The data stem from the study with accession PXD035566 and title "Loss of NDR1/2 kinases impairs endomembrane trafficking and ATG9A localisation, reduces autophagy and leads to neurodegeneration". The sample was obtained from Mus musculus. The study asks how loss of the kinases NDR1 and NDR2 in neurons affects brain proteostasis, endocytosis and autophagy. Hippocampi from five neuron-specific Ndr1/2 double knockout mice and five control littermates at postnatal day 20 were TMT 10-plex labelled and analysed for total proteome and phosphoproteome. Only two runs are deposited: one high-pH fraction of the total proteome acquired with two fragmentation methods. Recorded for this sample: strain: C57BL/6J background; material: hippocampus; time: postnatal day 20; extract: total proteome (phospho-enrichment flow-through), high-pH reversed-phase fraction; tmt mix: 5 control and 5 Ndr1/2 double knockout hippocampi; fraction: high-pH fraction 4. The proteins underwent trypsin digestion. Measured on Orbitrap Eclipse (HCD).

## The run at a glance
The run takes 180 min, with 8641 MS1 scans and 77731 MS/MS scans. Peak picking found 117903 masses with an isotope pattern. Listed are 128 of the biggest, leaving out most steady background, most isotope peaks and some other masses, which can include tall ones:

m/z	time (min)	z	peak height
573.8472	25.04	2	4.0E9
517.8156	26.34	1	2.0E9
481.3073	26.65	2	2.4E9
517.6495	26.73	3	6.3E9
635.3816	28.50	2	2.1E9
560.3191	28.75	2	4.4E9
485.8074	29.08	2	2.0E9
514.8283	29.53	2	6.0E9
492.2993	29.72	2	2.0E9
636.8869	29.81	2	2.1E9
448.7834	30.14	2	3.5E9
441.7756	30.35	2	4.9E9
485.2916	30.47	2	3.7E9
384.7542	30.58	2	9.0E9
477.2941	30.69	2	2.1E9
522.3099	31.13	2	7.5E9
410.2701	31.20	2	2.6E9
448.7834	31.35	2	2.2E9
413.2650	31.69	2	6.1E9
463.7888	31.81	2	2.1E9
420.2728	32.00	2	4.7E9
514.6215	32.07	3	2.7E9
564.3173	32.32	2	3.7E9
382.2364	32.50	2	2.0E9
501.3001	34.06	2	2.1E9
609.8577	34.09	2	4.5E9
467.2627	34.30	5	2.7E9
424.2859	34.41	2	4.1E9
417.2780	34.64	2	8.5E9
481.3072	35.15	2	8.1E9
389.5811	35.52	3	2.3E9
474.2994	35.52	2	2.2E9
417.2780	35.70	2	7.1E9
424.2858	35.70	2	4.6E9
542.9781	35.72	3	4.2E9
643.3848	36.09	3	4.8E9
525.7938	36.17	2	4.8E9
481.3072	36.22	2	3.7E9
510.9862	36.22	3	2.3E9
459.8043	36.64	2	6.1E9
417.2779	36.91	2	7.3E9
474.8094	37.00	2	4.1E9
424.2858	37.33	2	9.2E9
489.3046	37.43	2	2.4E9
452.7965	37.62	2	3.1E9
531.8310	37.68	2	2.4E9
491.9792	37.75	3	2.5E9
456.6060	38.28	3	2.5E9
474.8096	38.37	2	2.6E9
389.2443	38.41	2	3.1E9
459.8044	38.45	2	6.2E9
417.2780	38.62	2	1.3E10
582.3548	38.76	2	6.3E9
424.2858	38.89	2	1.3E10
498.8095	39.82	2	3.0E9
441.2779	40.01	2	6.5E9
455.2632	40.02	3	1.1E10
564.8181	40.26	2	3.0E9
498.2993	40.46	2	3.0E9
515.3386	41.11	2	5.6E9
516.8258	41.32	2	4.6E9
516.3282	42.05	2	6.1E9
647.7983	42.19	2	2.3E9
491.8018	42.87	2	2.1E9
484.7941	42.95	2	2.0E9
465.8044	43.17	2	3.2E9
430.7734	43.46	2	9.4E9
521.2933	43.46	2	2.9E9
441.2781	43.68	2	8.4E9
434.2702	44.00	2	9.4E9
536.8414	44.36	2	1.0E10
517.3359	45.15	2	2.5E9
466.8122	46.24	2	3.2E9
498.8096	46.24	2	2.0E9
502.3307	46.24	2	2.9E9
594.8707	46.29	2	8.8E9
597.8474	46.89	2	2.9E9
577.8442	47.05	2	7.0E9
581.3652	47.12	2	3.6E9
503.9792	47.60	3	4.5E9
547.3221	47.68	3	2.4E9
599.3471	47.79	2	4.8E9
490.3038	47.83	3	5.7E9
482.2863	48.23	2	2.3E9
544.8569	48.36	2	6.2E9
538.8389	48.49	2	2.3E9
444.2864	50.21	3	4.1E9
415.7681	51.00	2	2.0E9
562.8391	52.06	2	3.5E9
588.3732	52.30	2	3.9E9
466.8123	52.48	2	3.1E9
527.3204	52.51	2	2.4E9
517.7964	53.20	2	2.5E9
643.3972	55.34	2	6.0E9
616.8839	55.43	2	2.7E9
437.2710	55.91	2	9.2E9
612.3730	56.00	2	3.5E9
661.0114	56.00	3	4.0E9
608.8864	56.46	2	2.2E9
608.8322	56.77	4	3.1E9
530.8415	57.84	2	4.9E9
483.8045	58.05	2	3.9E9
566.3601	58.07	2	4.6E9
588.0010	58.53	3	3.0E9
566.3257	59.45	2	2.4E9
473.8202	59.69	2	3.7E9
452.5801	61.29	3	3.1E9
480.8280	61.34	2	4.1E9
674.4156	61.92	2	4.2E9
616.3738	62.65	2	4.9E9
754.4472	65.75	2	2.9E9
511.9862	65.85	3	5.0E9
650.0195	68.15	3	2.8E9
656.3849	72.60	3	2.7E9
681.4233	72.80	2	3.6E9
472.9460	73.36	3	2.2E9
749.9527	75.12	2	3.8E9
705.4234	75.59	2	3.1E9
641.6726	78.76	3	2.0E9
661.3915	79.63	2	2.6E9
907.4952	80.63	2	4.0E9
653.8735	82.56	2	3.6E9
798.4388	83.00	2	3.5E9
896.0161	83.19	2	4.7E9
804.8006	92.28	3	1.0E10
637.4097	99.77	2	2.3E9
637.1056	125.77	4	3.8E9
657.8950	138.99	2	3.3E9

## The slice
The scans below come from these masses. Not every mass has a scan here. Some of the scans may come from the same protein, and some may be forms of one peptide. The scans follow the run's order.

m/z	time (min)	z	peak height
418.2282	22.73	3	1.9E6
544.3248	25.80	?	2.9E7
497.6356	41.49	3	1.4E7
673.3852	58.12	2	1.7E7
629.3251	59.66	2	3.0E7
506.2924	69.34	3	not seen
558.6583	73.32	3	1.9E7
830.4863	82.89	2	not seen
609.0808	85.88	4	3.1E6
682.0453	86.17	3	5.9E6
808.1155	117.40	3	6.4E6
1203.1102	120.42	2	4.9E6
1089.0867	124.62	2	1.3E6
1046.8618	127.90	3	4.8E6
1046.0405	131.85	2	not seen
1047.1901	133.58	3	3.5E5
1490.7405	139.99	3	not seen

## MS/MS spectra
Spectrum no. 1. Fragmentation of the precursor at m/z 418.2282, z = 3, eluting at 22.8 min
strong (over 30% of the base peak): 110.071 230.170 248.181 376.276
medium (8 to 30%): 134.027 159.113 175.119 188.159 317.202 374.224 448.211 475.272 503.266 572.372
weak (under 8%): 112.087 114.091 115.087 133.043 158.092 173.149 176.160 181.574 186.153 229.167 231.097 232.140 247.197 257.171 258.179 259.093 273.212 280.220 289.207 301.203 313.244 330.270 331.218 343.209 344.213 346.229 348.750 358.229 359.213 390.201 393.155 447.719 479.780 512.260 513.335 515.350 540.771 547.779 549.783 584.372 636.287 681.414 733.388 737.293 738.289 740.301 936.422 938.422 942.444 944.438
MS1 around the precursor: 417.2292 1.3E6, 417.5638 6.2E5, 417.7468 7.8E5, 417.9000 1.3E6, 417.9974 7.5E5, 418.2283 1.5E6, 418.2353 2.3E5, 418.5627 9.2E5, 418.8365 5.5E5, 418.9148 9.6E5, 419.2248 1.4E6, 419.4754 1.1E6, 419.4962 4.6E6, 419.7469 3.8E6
Matched peaks: no assignments
Likeliest peptide: unassigned

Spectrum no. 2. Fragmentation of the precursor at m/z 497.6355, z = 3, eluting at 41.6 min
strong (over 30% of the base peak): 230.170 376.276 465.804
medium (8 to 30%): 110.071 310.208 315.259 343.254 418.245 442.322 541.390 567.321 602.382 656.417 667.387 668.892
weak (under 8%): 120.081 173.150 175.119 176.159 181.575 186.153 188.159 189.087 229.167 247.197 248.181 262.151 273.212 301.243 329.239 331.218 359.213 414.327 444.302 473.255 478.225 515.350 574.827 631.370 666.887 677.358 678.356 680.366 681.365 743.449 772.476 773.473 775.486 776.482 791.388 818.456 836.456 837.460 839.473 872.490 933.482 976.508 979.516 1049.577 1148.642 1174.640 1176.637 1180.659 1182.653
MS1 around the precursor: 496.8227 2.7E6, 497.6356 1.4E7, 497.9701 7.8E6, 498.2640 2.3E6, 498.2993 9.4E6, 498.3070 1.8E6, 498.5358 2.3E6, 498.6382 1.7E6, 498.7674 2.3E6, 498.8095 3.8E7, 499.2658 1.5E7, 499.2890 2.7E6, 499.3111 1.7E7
Matched peaks: 230.170: tag ion | 376.276: y1 | 343.254: b1 | 310.208: y3++ | 418.245: y5++ | 656.417: b4 | 442.322: b2 | 315.259: a1 | 602.382: y3-NH3 | 541.390: b3 | 574.827: y8++ | 743.449: b5 | 872.490: b6 | 818.456: y5-NH3 | 515.350: y2-NH3 | 1049.577: y7 | 1148.642: y8 | 933.482: y6-NH3 | 414.327: a2
Likeliest peptide: (+229.16)-IVVDSESRK(+229.16)
Confidence in the match: 99%
Source protein: RNA-binding protein 26 (Rbm26, Q6NZN0)

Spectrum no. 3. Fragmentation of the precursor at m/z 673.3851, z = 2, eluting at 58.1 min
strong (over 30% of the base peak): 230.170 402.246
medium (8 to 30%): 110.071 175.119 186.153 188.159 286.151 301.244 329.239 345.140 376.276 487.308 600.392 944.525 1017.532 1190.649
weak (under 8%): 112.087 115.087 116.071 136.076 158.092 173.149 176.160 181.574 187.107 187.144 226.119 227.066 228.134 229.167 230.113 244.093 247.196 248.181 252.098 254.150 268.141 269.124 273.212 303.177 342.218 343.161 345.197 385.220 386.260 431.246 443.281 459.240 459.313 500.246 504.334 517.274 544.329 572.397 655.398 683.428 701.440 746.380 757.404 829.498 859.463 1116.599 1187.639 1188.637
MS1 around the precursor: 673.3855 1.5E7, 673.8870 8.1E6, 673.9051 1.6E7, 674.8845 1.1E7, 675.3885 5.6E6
Matched peaks: 230.170: tag ion | 402.246: y3 | 175.119: y1 | 487.308: b3 | 944.525: b7 | 301.244: a1 | 329.239: b1 | 600.392: b4 | 1017.532: y9 | 345.140: int. TQD | 286.151: y2-NH3 | 386.260: b2 | 701.440: b5 | 303.177: y2 | 158.092: y1-NH3 | 230.113: int. TQ | 683.428: b5-H2O | 459.313: a3 | 572.397: a4 | 112.087: immonium R-NH3 | 244.093: int. QD | 228.134: int. VQ | 859.463: y7 | 829.498: b6 | 500.246: y4-NH3 | 746.380: y6 | 517.274: y4 | 343.161: int. QDV | 385.220: y3-NH3
Likeliest peptide: (+229.16)-VGTLTQDVQR
Confidence in the match: 99%
Source protein: Gamma-aminobutyric acid type B receptor subunit 2 (Gabbr2, Q80T41)

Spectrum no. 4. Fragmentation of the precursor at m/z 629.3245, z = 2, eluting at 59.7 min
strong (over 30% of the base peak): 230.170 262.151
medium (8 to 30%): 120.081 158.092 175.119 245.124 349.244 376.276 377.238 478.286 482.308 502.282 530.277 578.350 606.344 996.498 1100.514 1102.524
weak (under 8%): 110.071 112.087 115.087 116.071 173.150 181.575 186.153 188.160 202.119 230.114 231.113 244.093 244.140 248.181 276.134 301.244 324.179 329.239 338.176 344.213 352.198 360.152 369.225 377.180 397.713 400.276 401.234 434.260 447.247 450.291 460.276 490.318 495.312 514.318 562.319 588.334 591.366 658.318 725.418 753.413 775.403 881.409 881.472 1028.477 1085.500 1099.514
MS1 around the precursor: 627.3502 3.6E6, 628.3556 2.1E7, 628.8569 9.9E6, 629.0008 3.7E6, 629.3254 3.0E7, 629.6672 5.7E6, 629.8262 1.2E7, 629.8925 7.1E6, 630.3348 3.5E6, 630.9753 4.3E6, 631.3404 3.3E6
Matched peaks: 262.151: y2 | 230.170: tag ion | 175.119: y1 | 606.344: b3 | 120.081: immonium F | 377.238: b1 | 478.286: b2 | 158.092: y1-NH3 | 349.244: a1 | 996.498: b6 | 245.124: y2-NH3 | 578.350: a3 | 753.413: b4 | 230.114: int. TQ | 725.418: a4 | 881.409: y7 | 112.087: immonium R-NH3 | 450.291: a2 | 276.134: int. QF | 377.180: y3 | 588.334: b3-H2O | 460.276: b2-H2O | 244.140: y2-H2O | 360.152: y3-NH3 | 881.472: b5 | 244.093: int. QD | 202.119: int. TQ-CO
Likeliest peptide: (+229.16)-FTQFQDSR
Confidence in the match: 99%
Source protein: Gamma-aminobutyric acid type B receptor subunit 2 (Gabbr2, Q80T41)

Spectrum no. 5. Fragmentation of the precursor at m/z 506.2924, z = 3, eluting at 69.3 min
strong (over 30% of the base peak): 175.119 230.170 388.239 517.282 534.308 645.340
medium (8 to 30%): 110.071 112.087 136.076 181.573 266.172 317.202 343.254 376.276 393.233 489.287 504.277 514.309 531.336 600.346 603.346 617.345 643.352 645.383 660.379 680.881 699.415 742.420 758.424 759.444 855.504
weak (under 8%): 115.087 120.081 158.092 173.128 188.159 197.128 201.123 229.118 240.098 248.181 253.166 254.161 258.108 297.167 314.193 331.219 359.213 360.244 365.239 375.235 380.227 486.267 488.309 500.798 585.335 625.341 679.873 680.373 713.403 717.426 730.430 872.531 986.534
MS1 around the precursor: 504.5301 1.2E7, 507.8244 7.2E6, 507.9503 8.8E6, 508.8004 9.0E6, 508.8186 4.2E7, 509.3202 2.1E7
Matched peaks: 645.340: b4 | 517.282: b3 | 175.119: y1 | 230.170: tag ion | 388.239: b2 | 643.352: y5-NH3 | 742.420: y6-NH3 | 758.424: b5 | 514.309: y4-NH3 | 617.345: a4 | 489.287: a3 | 266.172: y4++ | 317.202: b1 | 660.379: y5 | 759.444: y6 | 855.504: y7-NH3 | 531.336: y4 | 112.087: immonium R-NH3 | 730.430: a5 | 360.244: a2 | 486.267: int. ESIR | 158.092: y1-NH3 | 201.123: int. SI | 314.193: y2-NH3 | 500.798: y8++ | 173.128: int. SI-CO | 240.098: int. EQ-H2O | 331.219: y2 | 380.227: y6++ | 258.108: int. EQ | 229.118: int. VE | 986.534: b7 | 872.531: y7
Likeliest peptide: (+229.16)-SAEQIVESIRR
Confidence in the match: 99%
Source protein: Protein SCO2 homolog, mitochondrial (Sco2, Q8VCL2)

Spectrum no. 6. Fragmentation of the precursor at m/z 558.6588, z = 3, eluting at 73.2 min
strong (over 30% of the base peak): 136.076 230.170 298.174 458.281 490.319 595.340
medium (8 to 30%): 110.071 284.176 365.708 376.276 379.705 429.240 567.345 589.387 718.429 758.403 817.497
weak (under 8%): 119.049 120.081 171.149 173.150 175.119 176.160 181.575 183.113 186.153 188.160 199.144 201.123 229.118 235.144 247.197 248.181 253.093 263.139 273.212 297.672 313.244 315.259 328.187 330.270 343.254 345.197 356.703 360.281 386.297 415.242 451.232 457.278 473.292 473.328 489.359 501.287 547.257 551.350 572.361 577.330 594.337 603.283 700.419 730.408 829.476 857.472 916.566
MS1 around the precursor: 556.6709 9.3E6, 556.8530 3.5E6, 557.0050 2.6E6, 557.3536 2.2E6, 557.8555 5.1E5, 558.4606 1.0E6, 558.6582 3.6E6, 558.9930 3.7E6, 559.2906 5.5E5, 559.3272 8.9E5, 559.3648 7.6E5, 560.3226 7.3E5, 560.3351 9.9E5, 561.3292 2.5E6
Matched peaks: 595.340: b3 | 136.076: immonium Y | 458.281: b2 | 230.170: tag ion | 298.174: b3++ | 490.319: y2 | 379.705: b4++ | 110.071: immonium H | 589.387: y3 | 376.276: y1 | 718.429: y4 | 817.497: y5 | 567.345: a3 | 758.403: b4 | 429.240: b5++ | 343.254: b1 | 730.408: a4 | 700.419: y4-H2O | 473.292: y2-NH3 | 229.118: int. VE | 201.123: int. VE-CO | 315.259: a1 | 857.472: b5 | 235.144: int. YV-CO | 916.566: y6 | 171.149: int. VV-CO | 577.330: b3-H2O | 263.139: int. YV | 829.476: a5 | 199.144: int. VV | 328.187: int. VVE | 253.093: int. DH | 572.361: y3-NH3
Likeliest peptide: (+229.16)-IDHYVVEVNK(+229.16)
Confidence in the match: 99%
Source protein: Rabenosyn-5 (Rbsn, Q80Y56)

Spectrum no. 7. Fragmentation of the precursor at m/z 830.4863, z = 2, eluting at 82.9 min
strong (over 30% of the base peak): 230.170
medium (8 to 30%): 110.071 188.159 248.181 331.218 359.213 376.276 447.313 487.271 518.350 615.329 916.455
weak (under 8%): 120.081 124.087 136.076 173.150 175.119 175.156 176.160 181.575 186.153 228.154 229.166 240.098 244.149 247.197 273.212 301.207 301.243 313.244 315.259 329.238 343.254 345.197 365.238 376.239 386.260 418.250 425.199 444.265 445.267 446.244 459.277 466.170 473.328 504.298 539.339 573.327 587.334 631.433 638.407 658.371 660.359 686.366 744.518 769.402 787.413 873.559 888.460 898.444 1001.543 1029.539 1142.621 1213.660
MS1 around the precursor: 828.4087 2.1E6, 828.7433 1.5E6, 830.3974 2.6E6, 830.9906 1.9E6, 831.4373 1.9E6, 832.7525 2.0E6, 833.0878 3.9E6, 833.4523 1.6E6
Matched peaks: 230.170: tag ion | 376.276: y1 | 359.213: b1 | 331.218: a1 | 916.455: b6 | 615.329: b3 | 447.313: y2 | 487.271: b2 | 518.350: y3 | 1029.539: b7 | 686.366: b4 | 888.460: a6 | 787.413: b5 | 1142.621: b8 | 587.334: a3 | 459.277: a2 | 631.433: y4 | 1001.543: a7 | 658.371: a4 | 744.518: y5 | 769.402: b5-H2O | 898.444: b6-H2O | 873.559: y6 | 1213.660: b9
Likeliest peptide: (+229.16)-EQQATELLAAK(+229.16)
Confidence in the match: 99%
Source protein: Kinesin-like protein KIF3C (Kif3c, O35066)

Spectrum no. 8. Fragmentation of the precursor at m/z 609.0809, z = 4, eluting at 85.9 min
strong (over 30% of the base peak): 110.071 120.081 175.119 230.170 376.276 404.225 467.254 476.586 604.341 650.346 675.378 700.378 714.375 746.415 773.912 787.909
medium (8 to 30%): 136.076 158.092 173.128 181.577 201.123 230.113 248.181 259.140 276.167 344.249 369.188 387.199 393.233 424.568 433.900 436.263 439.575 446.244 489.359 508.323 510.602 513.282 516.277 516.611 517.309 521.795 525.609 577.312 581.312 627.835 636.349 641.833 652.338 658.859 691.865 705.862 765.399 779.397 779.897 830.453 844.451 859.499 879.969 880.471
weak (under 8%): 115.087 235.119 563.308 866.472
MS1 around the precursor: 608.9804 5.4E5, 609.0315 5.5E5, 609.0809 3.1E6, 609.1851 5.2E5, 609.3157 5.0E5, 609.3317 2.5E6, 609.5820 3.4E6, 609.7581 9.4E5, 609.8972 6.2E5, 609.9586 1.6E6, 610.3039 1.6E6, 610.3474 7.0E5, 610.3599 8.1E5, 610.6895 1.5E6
Matched peaks: 746.415: y7 | 714.375: b9++ | 120.081: immonium F | 675.378: y6 | 604.341: y5 | 476.586: b9+++ | 650.346: b8++ | 230.170: tag ion | 175.119: y1 | 787.909: b10++ | 404.225: y3 | 517.309: y4 | 705.862: b9-NH3++ | 433.900: b8+++ | 859.499: y8 | 844.451: b11++ | 641.833: b8-NH3++ | 173.128: int. SL-CO | 525.609: b10+++ | 158.092: y1-NH3 | 880.471: b12++ isotope | 387.199: y3-NH3 | 577.312: b7-NH3++ | 276.167: y2 | 521.795: b6++ | 230.113: int. QT | 779.897: b10-NH3++ isotope | 259.140: y2-NH3 | 201.123: int. SL | 879.969: b12++ | 779.397: b10-NH3++ | 513.282: b6-NH3++ | 563.308: b11+++
Likeliest peptide: (+229.16)-RELEREQEQFLAASLQTR
Confidence in the match: 99%
Source protein: Rabenosyn-5 (Rbsn, Q80Y56)

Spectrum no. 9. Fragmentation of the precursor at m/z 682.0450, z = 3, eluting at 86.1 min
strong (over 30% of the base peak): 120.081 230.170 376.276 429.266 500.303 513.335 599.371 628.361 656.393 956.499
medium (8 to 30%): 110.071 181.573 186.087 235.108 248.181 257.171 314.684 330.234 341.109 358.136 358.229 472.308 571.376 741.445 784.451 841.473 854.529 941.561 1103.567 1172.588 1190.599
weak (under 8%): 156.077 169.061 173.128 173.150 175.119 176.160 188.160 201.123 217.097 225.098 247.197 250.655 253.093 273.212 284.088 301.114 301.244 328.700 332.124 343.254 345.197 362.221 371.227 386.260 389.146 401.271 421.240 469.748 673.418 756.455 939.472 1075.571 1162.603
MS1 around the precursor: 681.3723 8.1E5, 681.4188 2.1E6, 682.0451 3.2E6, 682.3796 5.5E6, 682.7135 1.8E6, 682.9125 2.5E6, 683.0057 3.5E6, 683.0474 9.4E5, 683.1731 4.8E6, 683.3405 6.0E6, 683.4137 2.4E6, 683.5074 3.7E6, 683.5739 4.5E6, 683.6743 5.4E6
Matched peaks: 513.335: y2 | 500.303: b3 | 599.371: b4 | 230.170: tag ion | 376.276: y1 | 956.499: b8 | 120.081: immonium F | 429.266: b2 | 628.361: y3 | 656.393: b5 | 358.229: b1 | 257.171: y2++ | 110.071: immonium H | 741.445: y4 | 784.451: b6 | 186.087: int. GQ | 1190.599: b10 | 314.684: y3++ | 1172.588: b10-H2O | 472.308: a3 | 358.136: int. GQGD | 571.376: a4 | 235.108: int. FS | 941.561: y6 | 854.529: y5 | 1103.567: b9 | 841.473: b7 | 330.234: a1 | 253.093: int. DH | 939.472: b8-NH3 | 173.128: int. SL-CO | 756.455: a6 | 401.271: a2 | 371.227: y4++ | 217.097: int. FS-H2O | 201.123: int. SL | 362.221: y4-H2O++ | 301.114: int. QGD | 225.098: int. DH-CO | 1075.571: a9 | 1162.603: a10
Likeliest peptide: (+229.16)-QAAVGQGDFSLLDHK(+229.16)
Confidence in the match: 99%
Source protein: Protein SCO2 homolog, mitochondrial (Sco2, Q8VCL2)

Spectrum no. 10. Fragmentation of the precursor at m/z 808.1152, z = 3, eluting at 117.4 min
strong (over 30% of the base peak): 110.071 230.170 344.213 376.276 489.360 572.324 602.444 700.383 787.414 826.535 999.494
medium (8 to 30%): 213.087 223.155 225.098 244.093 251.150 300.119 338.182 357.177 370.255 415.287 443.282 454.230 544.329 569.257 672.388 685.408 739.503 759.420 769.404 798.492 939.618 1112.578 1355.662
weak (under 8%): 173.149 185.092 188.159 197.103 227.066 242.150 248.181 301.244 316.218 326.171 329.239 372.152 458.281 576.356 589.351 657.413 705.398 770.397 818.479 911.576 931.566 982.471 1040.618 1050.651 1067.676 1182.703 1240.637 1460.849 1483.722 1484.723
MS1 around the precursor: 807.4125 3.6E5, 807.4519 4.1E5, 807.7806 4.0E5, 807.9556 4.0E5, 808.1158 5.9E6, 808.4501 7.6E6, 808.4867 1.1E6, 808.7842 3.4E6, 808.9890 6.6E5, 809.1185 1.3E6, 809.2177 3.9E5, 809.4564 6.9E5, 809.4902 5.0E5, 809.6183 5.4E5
Matched peaks: 489.360: y2 | 376.276: y1 | 787.414: b5 | 999.494: b7 | 230.170: tag ion | 602.444: y3 | 572.324: b3 | 700.383: b4 | 826.535: y5 | 110.071: immonium H | 344.213: b1 | 443.282: b2 | 739.503: y4 | 213.087: int. PD | 1112.578: b8 | 225.098: int. SH | 338.182: int. LSH | 244.093: int. QD | 1355.662: b10 | 415.287: a2 | 759.420: a5 | 939.618: y6 | 300.119: int. SPD | 672.388: a4 | 569.257: int. PDLQD | 251.150: int. HL | 370.255: y4++ | 769.404: b5-H2O | 357.177: int. VEQ | 223.155: int. HL-CO | 544.329: a3 | 454.230: int. PDLQ | 982.471: b7-NH3 | 326.171: int. PDL | 316.218: a1 | 197.103: int. SH-CO | 1182.703: y8 | 242.150: int. LQ | 1240.637: b9 | 1484.723: b11 isotope | 1050.651: y7-NH3 | 1483.722: b11 | 1067.676: y7 | 372.152: int. QDQ | 185.092: int. SP
Likeliest peptide: (+229.16)-NVEQSPDLQDQLSHLLK(+229.16)
Confidence in the match: 99%
Source protein: BLOC-1-related complex subunit 7 (Borcs7, Q9CRC6)
Apparently also in the isolation window: (+229.16)-VENLLLEAEK(+229.16), 2+, precursor 808.49. Ions: 458.281: b2 | 576.356: y3 | 685.408: b4 | 705.398: y4 | 798.492: b5 | 818.479: y5 | 911.576: b6 | 931.566: y6 | 1040.618: b7

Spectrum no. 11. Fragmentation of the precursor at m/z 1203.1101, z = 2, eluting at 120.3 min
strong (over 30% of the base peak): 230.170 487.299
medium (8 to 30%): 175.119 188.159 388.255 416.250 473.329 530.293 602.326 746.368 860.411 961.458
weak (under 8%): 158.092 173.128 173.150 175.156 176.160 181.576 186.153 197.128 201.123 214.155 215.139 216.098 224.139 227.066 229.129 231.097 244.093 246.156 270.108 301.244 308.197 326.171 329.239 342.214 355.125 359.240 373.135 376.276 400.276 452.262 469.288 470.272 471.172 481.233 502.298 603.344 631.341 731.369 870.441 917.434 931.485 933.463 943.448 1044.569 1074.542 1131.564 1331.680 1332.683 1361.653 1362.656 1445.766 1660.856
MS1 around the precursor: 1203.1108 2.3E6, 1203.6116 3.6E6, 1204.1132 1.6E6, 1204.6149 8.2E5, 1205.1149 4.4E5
Matched peaks: 230.170: tag ion | 487.299: y4 | 175.119: y1 | 746.368: b4 | 416.250: b1 | 388.255: a1 | 530.293: b2 | 602.326: y5 | 860.411: b5 | 961.458: b6 | 158.092: y1-NH3 | 244.093: int. DQ | 229.129: y2-NH3 | 469.288: y4-H2O | 1332.683: y12 isotope | 197.128: int. TL-H2O | 246.156: y2 | 1044.569: y9 | 933.463: a6 | 359.240: y3 | 470.272: y4-NH3 | 1074.542: b7 | 631.341: b3 | 502.298: a2 | 373.135: int. EDQ | 173.128: int. TV-CO | 355.125: int. EDQ-H2O | 216.098: int. NT | 1331.680: y12 | 1131.564: b8 | 201.123: int. TV | 215.139: int. TL | 943.448: b6-H2O | 1362.656: b10 isotope | 603.344: a3 | 1361.653: b10 | 931.485: y8 | 342.214: y3-NH3 | 731.369: y6 | 231.097: int. TE
Likeliest peptide: (+229.16)-WNTDNTLGTEITVEDQLAR
Confidence in the match: 99%
Source protein: Non-selective voltage-gated ion channel VDAC1 (Vdac1, Q60932)

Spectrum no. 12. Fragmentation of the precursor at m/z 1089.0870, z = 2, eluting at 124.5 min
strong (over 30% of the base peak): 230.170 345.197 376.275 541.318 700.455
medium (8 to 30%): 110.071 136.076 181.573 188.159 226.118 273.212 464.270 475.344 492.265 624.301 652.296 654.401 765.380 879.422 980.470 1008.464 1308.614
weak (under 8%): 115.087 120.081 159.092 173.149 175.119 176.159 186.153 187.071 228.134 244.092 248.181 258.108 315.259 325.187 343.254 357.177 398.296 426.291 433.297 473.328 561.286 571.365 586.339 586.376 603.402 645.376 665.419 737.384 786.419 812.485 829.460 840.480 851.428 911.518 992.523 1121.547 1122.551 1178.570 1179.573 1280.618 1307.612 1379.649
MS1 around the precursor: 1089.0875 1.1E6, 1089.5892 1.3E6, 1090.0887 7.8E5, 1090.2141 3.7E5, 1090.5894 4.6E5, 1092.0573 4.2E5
Matched peaks: 230.170: tag ion | 700.455: y4 | 345.197: b1 | 376.275: y1 | 652.296: b3 | 1008.464: b6 | 879.422: b5 | 624.301: a3 | 475.344: y2 | 492.265: b2 | 464.270: a2 | 1308.614: b9 isotope | 765.380: b4 | 980.470: a6 | 120.081: immonium F | 737.384: a4 | 1307.612: b9 | 258.108: int. GEA | 1179.573: b8 isotope | 1122.551: b7 isotope | 851.428: a5 | 1121.547: b7 | 1178.570: b8 | 357.177: int. LNE | 325.187: int. VPQ | 603.402: y3 | 586.376: y3-NH3
Likeliest peptide: (+229.16)-DFC(+57.02)LNEIGEAVPQVK(+229.16)
Confidence in the match: 99%
Source protein: G protein-coupled receptor kinase 3 (Grk3, Q3UYH7)

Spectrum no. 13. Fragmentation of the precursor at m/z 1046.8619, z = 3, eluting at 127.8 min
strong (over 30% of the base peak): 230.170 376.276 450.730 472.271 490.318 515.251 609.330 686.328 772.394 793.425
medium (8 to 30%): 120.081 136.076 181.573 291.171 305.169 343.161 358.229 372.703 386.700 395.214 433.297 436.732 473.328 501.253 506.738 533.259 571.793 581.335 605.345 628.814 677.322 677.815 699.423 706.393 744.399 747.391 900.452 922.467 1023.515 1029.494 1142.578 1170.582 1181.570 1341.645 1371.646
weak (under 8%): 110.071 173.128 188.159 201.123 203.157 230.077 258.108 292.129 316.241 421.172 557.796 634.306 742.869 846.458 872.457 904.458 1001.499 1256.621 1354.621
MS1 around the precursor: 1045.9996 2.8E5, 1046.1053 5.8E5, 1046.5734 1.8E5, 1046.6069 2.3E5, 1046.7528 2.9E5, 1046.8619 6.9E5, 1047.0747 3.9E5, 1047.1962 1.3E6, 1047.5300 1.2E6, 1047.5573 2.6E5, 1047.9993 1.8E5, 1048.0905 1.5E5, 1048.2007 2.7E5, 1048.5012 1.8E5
Matched peaks: 686.328: b9++ | 515.251: b6++ | 230.170: tag ion | 609.330: b3 | 490.318: y3 | 450.730: b5++ | 772.394: b4 | 472.271: b2 | 376.276: y1 | 793.425: y6 | 677.815: b9-NH3++ | 305.169: b3++ | 571.793: b7++ | 581.335: a3 | 386.700: b4++ | 136.076: immonium Y | 900.452: b5 | 605.345: y4 | 1371.646: b9 | 1023.515: y8 | 1029.494: b6 | 706.393: y5 | 744.399: a4 | 628.814: b8++ | 922.467: y7 | 1341.645: y11 | 433.297: y2 | 358.229: b1 | 506.738: b6-NH3++ | 677.322: b9-H2O++ | 343.161: int. LND | 120.081: immonium F | 1170.582: y9 | 1142.578: b7 | 201.123: int. LS | 110.071: immonium H | 634.306: y10-NH3++ | 1001.499: a6 | 742.869: b10++ | 258.108: int. QE | 292.129: int. YQ | 904.458: y7-H2O | 421.172: int. YQE | 230.077: int. ND | 1354.621: b9-NH3 | 872.457: a5 | 173.128: int. LS-CO | 1256.621: b8
Likeliest peptide: (+229.16)-QNHYQELNDILSLGNFTESTDGGK(+229.16)
Confidence in the match: 99%
Source protein: Gamma-aminobutyric acid type B receptor subunit 2 (Gabbr2, Q80T41)

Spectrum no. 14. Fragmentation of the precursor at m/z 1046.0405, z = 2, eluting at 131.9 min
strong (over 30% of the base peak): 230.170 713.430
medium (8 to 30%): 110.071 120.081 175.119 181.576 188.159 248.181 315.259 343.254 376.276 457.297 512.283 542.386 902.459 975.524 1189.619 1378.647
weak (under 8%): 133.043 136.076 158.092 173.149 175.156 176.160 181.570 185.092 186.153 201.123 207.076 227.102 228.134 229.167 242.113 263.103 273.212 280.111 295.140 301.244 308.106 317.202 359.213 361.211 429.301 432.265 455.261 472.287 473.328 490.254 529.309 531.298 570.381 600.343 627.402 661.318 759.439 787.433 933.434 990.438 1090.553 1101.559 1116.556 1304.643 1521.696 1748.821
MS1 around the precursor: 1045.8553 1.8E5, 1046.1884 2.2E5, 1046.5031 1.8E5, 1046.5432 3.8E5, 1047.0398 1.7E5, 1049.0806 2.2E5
Matched peaks: 230.170: tag ion | 713.430: y7 | 457.297: b2 | 175.119: y1 | 975.524: y9 | 343.254: b1 | 315.259: a1 | 902.459: b6 | 1378.647: b10 | 1189.619: y11 | 512.283: y5-NH3 | 542.386: a3 | 120.081: immonium F | 1116.556: b8 | 455.261: y4-NH3 | 570.381: b3 | 158.092: y1-NH3 | 529.309: y5 | 1521.696: y14 | 600.343: y6 | 472.287: y4 | 627.402: b4 | 242.113: int. GPS | 429.301: a2 | 1090.553: y10 | 1304.643: y12 | 201.123: int. SI | 185.092: int. PS | 133.043: immonium C(cam) | 228.134: int. NL | 1748.821: y16 | 787.433: b5 | 263.103: int. DF | 759.439: a5
Likeliest peptide: (+229.16)-INLGC(+57.02)DVDFDIAGPSIR
Confidence in the match: 99%
Source protein: Non-selective voltage-gated ion channel VDAC1 (Vdac1, Q60932)

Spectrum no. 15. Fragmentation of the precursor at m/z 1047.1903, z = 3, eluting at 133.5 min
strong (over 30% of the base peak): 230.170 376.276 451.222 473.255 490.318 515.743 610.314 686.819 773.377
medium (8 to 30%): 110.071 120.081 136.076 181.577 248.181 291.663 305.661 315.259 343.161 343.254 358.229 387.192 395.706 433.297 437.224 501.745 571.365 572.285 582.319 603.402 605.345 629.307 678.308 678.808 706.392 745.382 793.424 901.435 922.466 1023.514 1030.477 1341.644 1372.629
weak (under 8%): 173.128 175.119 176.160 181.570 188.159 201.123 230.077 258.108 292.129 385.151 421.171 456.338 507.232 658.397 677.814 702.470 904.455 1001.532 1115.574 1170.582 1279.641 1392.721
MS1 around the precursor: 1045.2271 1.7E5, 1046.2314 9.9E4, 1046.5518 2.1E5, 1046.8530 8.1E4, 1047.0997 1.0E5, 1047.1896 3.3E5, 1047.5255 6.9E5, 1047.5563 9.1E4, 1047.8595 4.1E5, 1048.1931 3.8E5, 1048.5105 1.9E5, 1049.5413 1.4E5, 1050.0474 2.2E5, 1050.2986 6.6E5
Compared with scan 13, the neutral mass is about 0.99 Da heavier. The peaks in common include that scan's y3, y4, y5, y6, y7, y8, y9 and y11. Shifted by that mass, divided by the ion's charge: scan 13's b2 to 473.255, b3 to 610.314, b3++ to 305.661, b4 to 773.377, b4++ to 387.192.
Matched peaks: 230.170: tag ion | 490.318: y3 | 515.743: b6++ | 686.819: b9++ | 610.314: b3 | 473.255: b2 | 451.222: b5++ | 376.276: y1 | 773.377: b4 | 793.424: y6 | 136.076: immonium Y | 901.435: b5 | 678.808: b9-NH3++ isotope | 678.308: b9-NH3++ | 605.345: y4 | 1023.514: y8 | 110.071: immonium H | 1030.477: b6 | 305.661: b3++ | 572.285: b7++ | 1372.629: b9 | 387.192: b4++ | 706.392: y5 | 745.382: a4 | 582.319: a3 | 922.466: y7 | 629.307: b8++ | 433.297: y2 | 120.081: immonium F | 358.229: b1 | 1341.644: y11 | 343.161: int. LND | 292.129: int. YQ | 1170.582: y9 | 201.123: int. LS | 677.814: b9-H2O++ | 230.077: int. ND | 258.108: int. QE | 173.128: int. LS-CO | 421.171: int. YQE | 904.455: y7-H2O | 507.232: b6-NH3++
Likeliest peptide: (+229.16)-QN(+0.98)HYQELNDILSLGNFTESTDGGK(+229.16)
Confidence in the match: 98%
Source protein: Gamma-aminobutyric acid type B receptor subunit 2 (Gabbr2, Q80T41)

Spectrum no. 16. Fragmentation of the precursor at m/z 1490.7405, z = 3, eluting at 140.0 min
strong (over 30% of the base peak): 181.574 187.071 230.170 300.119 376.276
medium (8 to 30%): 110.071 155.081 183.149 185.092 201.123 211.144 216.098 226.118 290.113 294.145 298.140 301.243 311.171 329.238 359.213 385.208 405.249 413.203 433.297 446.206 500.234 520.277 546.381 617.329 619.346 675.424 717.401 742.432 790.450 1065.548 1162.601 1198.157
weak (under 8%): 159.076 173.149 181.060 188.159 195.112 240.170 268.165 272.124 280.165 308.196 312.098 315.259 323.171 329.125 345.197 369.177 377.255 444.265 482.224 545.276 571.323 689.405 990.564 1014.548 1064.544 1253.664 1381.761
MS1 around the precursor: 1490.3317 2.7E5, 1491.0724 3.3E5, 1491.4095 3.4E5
Matched peaks: no assignments
Likeliest peptide: no reliable match

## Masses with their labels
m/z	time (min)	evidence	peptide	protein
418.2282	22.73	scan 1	unlabelled	-
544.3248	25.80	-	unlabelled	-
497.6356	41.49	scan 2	(+229.16)-IVVDSESRK(+229.16)	Rbm26
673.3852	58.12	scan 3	(+229.16)-VGTLTQDVQR	Gabbr2
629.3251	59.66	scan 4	(+229.16)-FTQFQDSR	Gabbr2
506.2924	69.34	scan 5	(+229.16)-SAEQIVESIRR	Sco2
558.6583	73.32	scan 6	(+229.16)-IDHYVVEVNK(+229.16)	Rbsn
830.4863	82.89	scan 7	(+229.16)-EQQATELLAAK(+229.16)	Kif3c
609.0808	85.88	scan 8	(+229.16)-RELEREQEQFLAASLQTR	Rbsn
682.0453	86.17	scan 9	(+229.16)-QAAVGQGDFSLLDHK(+229.16)	Sco2
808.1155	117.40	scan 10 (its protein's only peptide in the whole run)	(+229.16)-NVEQSPDLQDQLSHLLK(+229.16)	Borcs7 (rests on one peptide)
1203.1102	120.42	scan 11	(+229.16)-WNTDNTLGTEITVEDQLAR	Vdac1
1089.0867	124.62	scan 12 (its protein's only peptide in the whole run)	(+229.16)-DFC(+57.02)LNEIGEAVPQVK(+229.16)	Grk3 (rests on one peptide)
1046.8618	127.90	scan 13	(+229.16)-QNHYQELNDILSLGNFTESTDGGK(+229.16)	Gabbr2
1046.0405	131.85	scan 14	(+229.16)-INLGC(+57.02)DVDFDIAGPSIR	Vdac1
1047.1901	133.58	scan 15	(+229.16)-QN(+0.98)HYQELNDILSLGNFTESTDGGK(+229.16)	Gabbr2
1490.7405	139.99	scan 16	unlabelled	-

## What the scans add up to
- Scans 3, 4, 13 and 15: 3 peptides of Gamma-aminobutyric acid type B receptor subunit 2 (Gabbr2, Q80T41). These scans cover residues 197-206, 427-434 and 827-850 of its 940 residues.
- Scans 5 and 9: 2 peptides of Protein SCO2 homolog, mitochondrial (Sco2, Q8VCL2). These scans cover residues 85-99 and 235-245 of its 255 residues.
- Scans 6 and 8: 2 peptides of Rabenosyn-5 (Rbsn, Q80Y56). These scans cover residues 113-122 and 527-544 of its 783 residues.
- Scans 11 and 14: 2 peptides of Non-selective voltage-gated ion channel VDAC1 (Vdac1, Q60932). These scans cover residues 88-106 and 136-152 of its 296 residues.